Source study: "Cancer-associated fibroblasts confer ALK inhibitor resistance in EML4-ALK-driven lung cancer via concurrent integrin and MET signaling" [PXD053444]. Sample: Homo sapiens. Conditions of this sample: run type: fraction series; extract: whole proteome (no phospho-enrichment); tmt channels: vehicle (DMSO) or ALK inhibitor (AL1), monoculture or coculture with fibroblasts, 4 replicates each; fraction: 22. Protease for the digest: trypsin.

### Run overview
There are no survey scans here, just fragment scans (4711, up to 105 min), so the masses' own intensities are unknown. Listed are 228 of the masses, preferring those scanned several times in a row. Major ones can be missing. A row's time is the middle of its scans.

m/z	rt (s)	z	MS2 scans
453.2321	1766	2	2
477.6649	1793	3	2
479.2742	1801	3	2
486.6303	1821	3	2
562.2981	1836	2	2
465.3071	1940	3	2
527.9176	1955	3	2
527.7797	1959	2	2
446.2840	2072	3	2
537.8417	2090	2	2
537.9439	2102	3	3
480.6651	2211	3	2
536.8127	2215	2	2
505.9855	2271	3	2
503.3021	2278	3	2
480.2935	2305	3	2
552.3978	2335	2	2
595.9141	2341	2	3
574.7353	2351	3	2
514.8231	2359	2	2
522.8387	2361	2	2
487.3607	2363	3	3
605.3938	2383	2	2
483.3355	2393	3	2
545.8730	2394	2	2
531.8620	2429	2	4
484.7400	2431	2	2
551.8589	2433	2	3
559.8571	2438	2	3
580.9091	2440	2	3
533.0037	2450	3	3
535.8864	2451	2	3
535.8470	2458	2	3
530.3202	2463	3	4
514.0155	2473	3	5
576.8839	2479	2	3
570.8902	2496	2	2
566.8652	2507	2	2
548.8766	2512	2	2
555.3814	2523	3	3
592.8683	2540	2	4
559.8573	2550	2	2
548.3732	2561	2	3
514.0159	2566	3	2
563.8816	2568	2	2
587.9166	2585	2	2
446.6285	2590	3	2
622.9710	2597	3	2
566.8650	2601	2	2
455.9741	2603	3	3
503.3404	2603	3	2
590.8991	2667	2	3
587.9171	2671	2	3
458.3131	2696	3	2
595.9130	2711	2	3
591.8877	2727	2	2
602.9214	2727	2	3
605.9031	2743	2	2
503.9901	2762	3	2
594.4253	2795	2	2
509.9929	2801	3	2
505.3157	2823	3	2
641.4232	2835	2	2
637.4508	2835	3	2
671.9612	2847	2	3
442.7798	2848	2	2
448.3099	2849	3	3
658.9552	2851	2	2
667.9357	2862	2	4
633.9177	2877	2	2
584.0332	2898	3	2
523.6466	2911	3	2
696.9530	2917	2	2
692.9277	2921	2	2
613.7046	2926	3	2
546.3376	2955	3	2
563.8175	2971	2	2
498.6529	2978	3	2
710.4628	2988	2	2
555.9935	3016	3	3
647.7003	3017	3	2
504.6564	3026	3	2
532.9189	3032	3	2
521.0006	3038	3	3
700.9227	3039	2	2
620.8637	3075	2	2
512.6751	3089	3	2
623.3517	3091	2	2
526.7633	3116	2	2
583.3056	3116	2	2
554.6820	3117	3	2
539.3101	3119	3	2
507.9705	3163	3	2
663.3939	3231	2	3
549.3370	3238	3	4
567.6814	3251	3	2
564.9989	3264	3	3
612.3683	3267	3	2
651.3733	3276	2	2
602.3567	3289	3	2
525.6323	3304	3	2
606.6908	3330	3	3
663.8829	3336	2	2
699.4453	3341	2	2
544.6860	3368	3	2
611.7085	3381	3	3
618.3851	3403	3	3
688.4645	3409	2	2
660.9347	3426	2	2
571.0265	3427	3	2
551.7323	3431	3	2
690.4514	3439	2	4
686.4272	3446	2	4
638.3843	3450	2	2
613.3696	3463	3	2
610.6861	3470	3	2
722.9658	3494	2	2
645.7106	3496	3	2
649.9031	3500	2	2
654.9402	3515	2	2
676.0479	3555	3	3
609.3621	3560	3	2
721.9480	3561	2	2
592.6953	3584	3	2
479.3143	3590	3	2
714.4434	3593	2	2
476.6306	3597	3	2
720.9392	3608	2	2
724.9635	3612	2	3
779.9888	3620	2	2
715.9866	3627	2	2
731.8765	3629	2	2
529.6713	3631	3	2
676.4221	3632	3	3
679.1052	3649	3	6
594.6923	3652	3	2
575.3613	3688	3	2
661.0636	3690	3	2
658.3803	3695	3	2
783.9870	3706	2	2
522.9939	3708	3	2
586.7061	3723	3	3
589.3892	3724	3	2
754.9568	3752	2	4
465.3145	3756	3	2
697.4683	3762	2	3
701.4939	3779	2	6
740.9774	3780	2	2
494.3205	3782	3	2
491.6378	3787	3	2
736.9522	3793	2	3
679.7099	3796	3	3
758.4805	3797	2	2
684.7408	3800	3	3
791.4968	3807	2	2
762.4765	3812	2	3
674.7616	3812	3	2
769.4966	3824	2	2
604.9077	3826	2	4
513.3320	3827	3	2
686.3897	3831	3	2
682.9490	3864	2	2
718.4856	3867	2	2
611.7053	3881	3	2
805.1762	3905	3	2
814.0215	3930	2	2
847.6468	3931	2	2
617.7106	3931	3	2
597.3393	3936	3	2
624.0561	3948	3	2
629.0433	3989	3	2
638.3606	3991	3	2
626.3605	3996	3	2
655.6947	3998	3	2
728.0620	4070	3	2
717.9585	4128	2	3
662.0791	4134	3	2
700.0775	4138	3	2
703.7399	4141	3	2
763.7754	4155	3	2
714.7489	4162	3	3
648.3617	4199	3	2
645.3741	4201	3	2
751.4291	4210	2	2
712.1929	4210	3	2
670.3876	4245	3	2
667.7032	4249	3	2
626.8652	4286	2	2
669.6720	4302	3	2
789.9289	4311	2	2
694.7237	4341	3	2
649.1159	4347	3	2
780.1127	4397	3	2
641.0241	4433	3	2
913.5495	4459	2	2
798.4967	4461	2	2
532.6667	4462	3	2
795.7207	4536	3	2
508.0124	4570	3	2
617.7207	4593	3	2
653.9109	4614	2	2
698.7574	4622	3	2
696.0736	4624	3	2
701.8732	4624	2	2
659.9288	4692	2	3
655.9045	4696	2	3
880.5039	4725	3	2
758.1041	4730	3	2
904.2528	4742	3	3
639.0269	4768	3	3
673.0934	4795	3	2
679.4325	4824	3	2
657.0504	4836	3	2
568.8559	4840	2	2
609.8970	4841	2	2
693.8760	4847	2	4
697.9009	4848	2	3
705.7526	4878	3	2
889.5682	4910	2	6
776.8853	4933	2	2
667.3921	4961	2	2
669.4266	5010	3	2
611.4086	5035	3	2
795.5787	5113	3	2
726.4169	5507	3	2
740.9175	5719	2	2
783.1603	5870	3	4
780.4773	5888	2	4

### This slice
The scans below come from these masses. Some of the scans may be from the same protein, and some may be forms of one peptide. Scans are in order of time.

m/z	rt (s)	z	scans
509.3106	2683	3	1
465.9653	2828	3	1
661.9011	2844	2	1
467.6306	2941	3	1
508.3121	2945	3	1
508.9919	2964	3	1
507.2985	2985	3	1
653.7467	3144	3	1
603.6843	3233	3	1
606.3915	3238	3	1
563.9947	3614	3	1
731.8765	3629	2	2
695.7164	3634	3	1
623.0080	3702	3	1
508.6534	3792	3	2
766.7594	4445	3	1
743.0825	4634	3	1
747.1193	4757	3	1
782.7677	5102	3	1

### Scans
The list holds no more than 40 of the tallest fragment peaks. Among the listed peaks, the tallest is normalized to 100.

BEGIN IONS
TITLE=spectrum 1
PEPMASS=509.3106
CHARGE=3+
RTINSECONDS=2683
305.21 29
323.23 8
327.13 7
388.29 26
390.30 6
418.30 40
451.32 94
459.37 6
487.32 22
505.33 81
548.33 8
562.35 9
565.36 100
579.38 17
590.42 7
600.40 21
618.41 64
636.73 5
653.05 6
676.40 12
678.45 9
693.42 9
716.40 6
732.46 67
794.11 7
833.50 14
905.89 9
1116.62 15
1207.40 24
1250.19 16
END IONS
Match: (tmtpro)-LSINTQNK(tmtpro)
Confidence: 99%
Source protein: Complement C3 (C3, Q2UVX4, Bos taurus), a common contaminant
Fragment annotation:
305.21: whole tag
390.30: a_1+
418.30: b_1+
451.32: y_1+
487.32: b_2-H2O+
505.33: b_2+
548.33: y_2-NH3+
565.36: y_2+
590.42: a_3+
600.40: b_3-H2O+
618.41: b_3+
676.40: y_3-NH3+
693.42: y_3+
732.46: b_4+
833.50: b_5+

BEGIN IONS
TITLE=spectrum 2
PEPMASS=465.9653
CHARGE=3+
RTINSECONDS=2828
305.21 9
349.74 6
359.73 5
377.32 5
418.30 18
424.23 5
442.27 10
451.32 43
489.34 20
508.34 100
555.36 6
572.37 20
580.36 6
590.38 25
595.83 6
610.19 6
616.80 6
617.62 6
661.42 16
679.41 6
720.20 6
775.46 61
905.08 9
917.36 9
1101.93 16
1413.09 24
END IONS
Match: (tmtpro)-IATANLGK(tmtpro)
Confidence: 99%
Source protein: Transmembrane protein 214 (TMEM214, Q6NUQ4)
Fragment annotation:
305.21: whole tag
359.73: y_4-NH3++
418.30: b_1+
451.32: y_1+
489.34: b_2+
508.34: y_2+
572.37: b_3-H2O+
590.38: b_3+
661.42: b_4+
775.46: b_5+

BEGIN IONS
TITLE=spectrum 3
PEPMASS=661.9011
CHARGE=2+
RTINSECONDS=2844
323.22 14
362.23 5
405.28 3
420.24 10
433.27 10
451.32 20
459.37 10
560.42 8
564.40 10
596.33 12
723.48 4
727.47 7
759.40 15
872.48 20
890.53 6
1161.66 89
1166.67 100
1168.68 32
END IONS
Match: (tmtpro)-GANPDLK(tmtpro)
Confidence: 95%
Source protein: Cyclin-dependent kinase 4 inhibitor C (CDKN2C, P42773)
Fragment annotation:
362.23: b_1+
405.28: a_2+
433.27: b_2+
451.32: y_1+
564.40: y_2+
759.40: b_5+
872.48: b_6+
890.53: y_5+

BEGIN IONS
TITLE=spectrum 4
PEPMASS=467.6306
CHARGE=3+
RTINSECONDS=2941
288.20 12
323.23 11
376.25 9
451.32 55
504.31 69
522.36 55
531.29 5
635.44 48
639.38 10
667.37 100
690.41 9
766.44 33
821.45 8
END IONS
Match: (tmtpro)-AQYVLAK(tmtpro)
Confidence: 99%
Source protein: THUMP domain-containing protein 1 (THUMPD1, Q9NXG2)
Fragment annotation:
376.25: b_1+
451.32: y_1+
504.31: b_2+
522.36: y_2+
635.44: y_3+
639.38: a_3+
667.37: b_3+
766.44: b_4+

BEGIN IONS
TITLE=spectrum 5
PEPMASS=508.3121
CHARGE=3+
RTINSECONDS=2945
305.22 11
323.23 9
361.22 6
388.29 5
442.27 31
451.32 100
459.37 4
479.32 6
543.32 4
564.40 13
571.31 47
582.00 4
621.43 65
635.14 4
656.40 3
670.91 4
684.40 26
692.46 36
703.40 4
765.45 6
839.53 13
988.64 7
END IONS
Match: (tmtpro)-HELFAGIK(tmtpro)
Confidence: 99%
Source protein: Phenylalanine--tRNA ligase, mitochondrial (FARS2, O95363)
Fragment annotation:
305.22: whole tag
361.22: y_7+++
442.27: b_1+
451.32: y_1+
543.32: a_2+
564.40: y_2+
571.31: b_2+
621.43: y_3+
656.40: a_3+
684.40: b_3+
692.46: y_4+
839.53: y_5+

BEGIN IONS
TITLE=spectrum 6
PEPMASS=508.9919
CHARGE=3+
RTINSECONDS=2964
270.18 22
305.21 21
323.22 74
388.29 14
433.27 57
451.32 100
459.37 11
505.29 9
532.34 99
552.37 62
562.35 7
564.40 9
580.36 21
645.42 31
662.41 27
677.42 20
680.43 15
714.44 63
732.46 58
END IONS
Match: (tmtpro)-QVISLQTK(tmtpro)
Confidence: 99%
Source protein: DNA mismatch repair protein Msh6 (MSH6, P52701)
Fragment annotation:
305.21: whole tag
433.27: b_1+
451.32: y_1+
532.34: b_2+
552.37: y_2+
645.42: b_3+
680.43: y_3+
714.44: b_4-H2O+
732.46: b_4+

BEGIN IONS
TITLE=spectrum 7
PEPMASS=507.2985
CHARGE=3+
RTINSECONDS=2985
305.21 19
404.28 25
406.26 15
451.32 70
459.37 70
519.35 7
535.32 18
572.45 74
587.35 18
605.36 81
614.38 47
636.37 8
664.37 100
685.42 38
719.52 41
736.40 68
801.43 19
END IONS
Match: (tmtpro)-VNSMVAYK(tmtpro)
Confidence: 99%
Source protein: Mitotic spindle assembly checkpoint protein MAD2A (MAD2L1, Q13257)
Fragment annotation:
305.21: whole tag
404.28: b_1+
451.32: y_1+
587.35: b_3-H2O+
605.36: b_3+
614.38: y_2+
685.42: y_3+
736.40: b_4+

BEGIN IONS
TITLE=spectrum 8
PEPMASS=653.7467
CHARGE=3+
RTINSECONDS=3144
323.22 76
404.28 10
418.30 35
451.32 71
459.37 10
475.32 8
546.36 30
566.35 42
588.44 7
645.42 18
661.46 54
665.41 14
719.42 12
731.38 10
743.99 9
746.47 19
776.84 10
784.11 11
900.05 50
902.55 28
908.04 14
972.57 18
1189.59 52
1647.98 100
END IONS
Match: (tmtpro)-LQVTPEGRIPLK(tmtpro)
Confidence: 99%
Source protein: 1-phosphatidylinositol 4,5-bisphosphate phosphodiesterase beta-1 (PLCB1, Q9NQ66)
Fragment annotation:
418.30: b_1+
451.32: y_1+
546.36: b_2+
645.42: b_3+
661.46: y_3+
746.47: b_4+
972.57: b_6+

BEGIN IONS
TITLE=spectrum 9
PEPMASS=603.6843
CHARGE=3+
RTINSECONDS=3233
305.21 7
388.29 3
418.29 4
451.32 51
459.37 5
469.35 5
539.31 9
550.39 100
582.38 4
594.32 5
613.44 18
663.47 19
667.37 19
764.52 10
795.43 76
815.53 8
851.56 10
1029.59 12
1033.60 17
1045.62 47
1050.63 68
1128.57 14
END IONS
Match: (tmtpro)-FSQQYSTIVK(tmtpro)
Confidence: 99%
Source protein: Microtubule-actin cross-linking factor 1, isoforms 1/2/3/4/5 (MACF1, Q9UPN3)
Fragment annotation:
305.21: whole tag
451.32: y_1+
539.31: b_2+
550.39: y_2+
663.47: y_3+
667.37: b_3+
764.52: y_4+
795.43: b_4+
851.56: y_5+
1128.57: b_7-H2O+

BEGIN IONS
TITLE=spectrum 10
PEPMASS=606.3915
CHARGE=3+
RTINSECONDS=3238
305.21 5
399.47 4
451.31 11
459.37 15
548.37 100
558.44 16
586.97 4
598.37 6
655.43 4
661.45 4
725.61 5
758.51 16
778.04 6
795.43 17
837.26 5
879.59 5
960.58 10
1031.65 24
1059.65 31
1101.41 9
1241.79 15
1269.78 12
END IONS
Match: (tmtpro)-LRSDIAVPIPK(tmtpro)
Confidence: 98%
Source protein: Quinone oxidoreductase (CRYZ, Q08257)
Fragment annotation:
548.37: y_2+
661.45: y_3+
758.51: y_4+
960.58: b_6+
1031.65: a_7+
1059.65: b_7+
1241.79: a_9+
1269.78: b_9+

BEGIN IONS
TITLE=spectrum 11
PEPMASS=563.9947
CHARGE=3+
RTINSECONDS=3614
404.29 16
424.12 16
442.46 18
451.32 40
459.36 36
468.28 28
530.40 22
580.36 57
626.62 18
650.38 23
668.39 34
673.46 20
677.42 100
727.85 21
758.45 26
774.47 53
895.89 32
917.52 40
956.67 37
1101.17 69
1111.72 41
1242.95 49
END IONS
Match: (tmtpro)-YLSFTPPEK(tmtpro)
Confidence: 99%
Source protein: Serine/threonine-protein kinase PAK 2 (PAK2, Q13177)
Fragment annotation:
451.32: y_1+
468.28: b_1+
580.36: y_2+
650.38: b_3-H2O+
668.39: b_3+
677.42: y_3+
774.47: y_4+

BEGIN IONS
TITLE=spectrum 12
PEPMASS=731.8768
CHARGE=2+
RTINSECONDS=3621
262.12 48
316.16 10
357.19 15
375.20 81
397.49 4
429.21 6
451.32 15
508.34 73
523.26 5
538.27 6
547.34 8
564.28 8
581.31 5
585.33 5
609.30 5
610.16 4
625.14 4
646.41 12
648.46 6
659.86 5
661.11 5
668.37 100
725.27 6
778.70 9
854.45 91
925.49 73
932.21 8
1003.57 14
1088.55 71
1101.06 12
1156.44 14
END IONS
Match: NFLYAWC(cam)GK(tmtpro)
Confidence: 99%
Source protein: ATP-dependent RNA helicase A (DHX9, Q08211)
Fragment annotation:
262.12: b_2+
357.19: b_3-H2O+
375.20: b_3+
451.32: y_1+
508.34: y_2+
538.27: b_4+
581.31: a_5+
609.30: b_5+
668.37: y_3+
854.45: y_4+
925.49: y_5+
1088.55: y_6+

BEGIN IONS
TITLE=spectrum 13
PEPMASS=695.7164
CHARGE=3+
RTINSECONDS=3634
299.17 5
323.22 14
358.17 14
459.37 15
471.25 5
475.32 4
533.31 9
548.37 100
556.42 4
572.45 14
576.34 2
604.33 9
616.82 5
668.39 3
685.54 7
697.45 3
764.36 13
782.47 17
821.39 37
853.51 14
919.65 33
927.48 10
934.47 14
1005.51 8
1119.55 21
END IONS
Match: (tmtpro)-NNAC(cam)GIANLASFPK(tmtpro)
Confidence: 99%
Source protein: Cathepsin K (CTSK, P43235)
Fragment annotation:
299.17: int IAN
548.37: y_2+
576.34: y_8++
604.33: b_3+
764.36: b_4+
782.47: y_4+
821.39: b_5+
853.51: y_5+
934.47: b_6+
1005.51: b_7+
1119.55: b_8+

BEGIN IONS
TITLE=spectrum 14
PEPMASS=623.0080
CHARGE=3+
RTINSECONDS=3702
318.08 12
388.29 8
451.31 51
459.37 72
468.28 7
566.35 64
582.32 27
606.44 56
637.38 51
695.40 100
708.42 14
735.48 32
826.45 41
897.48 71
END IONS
Match: (tmtpro)-YNIMAFNAADK(tmtpro) via the M+1 peak
Confidence: 99%
Source protein: General transcription factor IIF subunit 1 (GTF2F1, P35269)
Fragment annotation:
468.28: b_1+
566.35: y_2+
582.32: b_2+
637.38: y_3+
695.40: b_3+
708.42: y_4+
826.45: b_4+
897.48: b_5+

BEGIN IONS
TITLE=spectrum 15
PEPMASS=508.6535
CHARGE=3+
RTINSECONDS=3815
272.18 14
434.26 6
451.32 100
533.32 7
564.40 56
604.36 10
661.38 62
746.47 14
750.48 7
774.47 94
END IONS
Match: (tmtpro)-EVAGLWIK(tmtpro)
Confidence: 99%
Source protein: Ganglioside GM2 activator (GM2A, P17900)
Fragment annotation:
434.26: b_1+
451.32: y_1+
533.32: b_2+
564.40: y_2+
604.36: b_3+
661.38: b_4+
746.47: a_5+
750.48: y_3+
774.47: b_5+

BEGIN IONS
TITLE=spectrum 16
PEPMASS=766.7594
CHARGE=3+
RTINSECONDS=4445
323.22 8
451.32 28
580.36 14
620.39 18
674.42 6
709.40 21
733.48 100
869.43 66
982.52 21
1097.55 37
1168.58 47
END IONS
Match: (tmtpro)-TTLLHFIADIC(cam)EEK(tmtpro)
Confidence: 99%
Source protein: Protein diaphanous homolog 2 (DIAPH2, O60879)
Fragment annotation:
451.32: y_1+
580.36: y_2+
620.39: b_3+
709.40: y_3+
733.48: b_4+
869.43: y_4+
982.52: y_5+
1097.55: y_6+
1168.58: y_7+

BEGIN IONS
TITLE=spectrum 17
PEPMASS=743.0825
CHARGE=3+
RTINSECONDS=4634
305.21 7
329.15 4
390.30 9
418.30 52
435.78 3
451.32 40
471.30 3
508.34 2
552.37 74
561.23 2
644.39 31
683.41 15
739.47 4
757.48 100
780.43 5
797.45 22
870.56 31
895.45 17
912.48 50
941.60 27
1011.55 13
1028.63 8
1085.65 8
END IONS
Match: (tmtpro)-IPELLASGMVDNMTK(tmtpro)
Confidence: 99%
Source protein: Leukocyte elastase inhibitor (SERPINB1, P30740)
Fragment annotation:
305.21: whole tag
329.15: int VDN
390.30: a_1+
418.30: b_1+
451.32: y_1+
552.37: y_2+
644.39: b_3+
683.41: y_3+
739.47: b_4-H2O+
757.48: b_4+
780.43: y_4-NH3+
797.45: y_4+
870.56: b_5+
895.45: y_5-NH3+
912.48: y_5+
941.60: b_6+
1011.55: y_6+
1028.63: b_7+
1085.65: b_8+

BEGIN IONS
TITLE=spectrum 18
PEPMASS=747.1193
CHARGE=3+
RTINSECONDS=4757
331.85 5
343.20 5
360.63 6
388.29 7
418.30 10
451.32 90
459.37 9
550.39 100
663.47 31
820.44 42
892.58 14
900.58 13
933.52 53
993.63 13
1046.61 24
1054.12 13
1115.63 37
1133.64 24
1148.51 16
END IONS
Match: (tmtpro)-IESEGLLSLTTQLVK(tmtpro)
Confidence: 99%
Source protein: Small ribosomal subunit protein mS27 (MRPS27, Q92552)
Fragment annotation:
343.20: int TQL
418.30: b_1+
451.32: y_1+
550.39: y_2+
663.47: y_3+
820.44: b_5+
892.58: y_5+
933.52: b_6+
993.63: y_6+
1046.61: b_7+
1115.63: b_8-H2O+
1133.64: b_8+

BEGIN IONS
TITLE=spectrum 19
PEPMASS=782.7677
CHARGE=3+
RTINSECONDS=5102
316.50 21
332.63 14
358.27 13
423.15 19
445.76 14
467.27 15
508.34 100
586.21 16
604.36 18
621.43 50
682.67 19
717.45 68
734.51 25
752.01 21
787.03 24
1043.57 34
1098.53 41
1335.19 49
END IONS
Match: (tmtpro)-DLAIYYSYGDFLLGK(tmtpro)
Confidence: 90%
Source protein: 28S rRNA (cytosine(4447)-C(5))-methyltransferase (NOP2, P46087)
Fragment annotation:
423.15: int SYGD
508.34: y_2+
604.36: b_3+
621.43: y_3+
717.45: b_4+
734.51: y_4+
1043.57: b_6+

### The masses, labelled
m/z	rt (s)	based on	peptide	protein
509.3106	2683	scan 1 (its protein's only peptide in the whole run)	(tmtpro)-LSINTQNK(tmtpro)	C3 of Bos taurus, a contaminant (rests on one peptide)
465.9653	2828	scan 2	(tmtpro)-IATANLGK(tmtpro)	TMEM214
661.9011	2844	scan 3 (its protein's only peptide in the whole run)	(tmtpro)-GANPDLK(tmtpro)	CDKN2C (rests on one peptide)
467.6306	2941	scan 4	(tmtpro)-AQYVLAK(tmtpro)	THUMPD1
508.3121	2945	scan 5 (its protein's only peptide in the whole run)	(tmtpro)-HELFAGIK(tmtpro)	FARS2 (rests on one peptide)
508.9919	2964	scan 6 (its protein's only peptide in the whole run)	(tmtpro)-QVISLQTK(tmtpro)	MSH6 (rests on one peptide)
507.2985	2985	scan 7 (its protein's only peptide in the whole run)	(tmtpro)-VNSMVAYK(tmtpro)	MAD2L1 (rests on one peptide)
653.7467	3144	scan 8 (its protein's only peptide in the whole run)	(tmtpro)-LQVTPEGRIPLK(tmtpro)	PLCB1 (rests on one peptide)
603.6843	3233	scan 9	(tmtpro)-FSQQYSTIVK(tmtpro)	MACF1
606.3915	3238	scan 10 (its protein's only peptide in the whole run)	(tmtpro)-LRSDIAVPIPK(tmtpro)	CRYZ (rests on one peptide)
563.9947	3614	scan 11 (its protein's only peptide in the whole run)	(tmtpro)-YLSFTPPEK(tmtpro)	PAK2 (rests on one peptide)
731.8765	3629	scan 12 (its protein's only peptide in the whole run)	NFLYAWC(cam)GK(tmtpro)	DHX9 (rests on one peptide)
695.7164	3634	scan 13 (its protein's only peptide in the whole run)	(tmtpro)-NNAC(cam)GIANLASFPK(tmtpro)	CTSK (rests on one peptide)
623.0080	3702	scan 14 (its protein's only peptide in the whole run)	(tmtpro)-YNIMAFNAADK(tmtpro) via the M+1 peak	GTF2F1 (rests on one peptide)
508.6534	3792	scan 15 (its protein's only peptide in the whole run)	(tmtpro)-EVAGLWIK(tmtpro)	GM2A (rests on one peptide)
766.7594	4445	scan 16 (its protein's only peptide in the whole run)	(tmtpro)-TTLLHFIADIC(cam)EEK(tmtpro)	DIAPH2 (rests on one peptide)
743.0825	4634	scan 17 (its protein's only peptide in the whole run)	(tmtpro)-IPELLASGMVDNMTK(tmtpro)	SERPINB1 (rests on one peptide)
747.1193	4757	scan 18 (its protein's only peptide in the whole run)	(tmtpro)-IESEGLLSLTTQLVK(tmtpro)	MRPS27 (rests on one peptide)
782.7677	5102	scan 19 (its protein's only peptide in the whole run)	(tmtpro)-DLAIYYSYGDFLLGK(tmtpro)	NOP2 (rests on one peptide)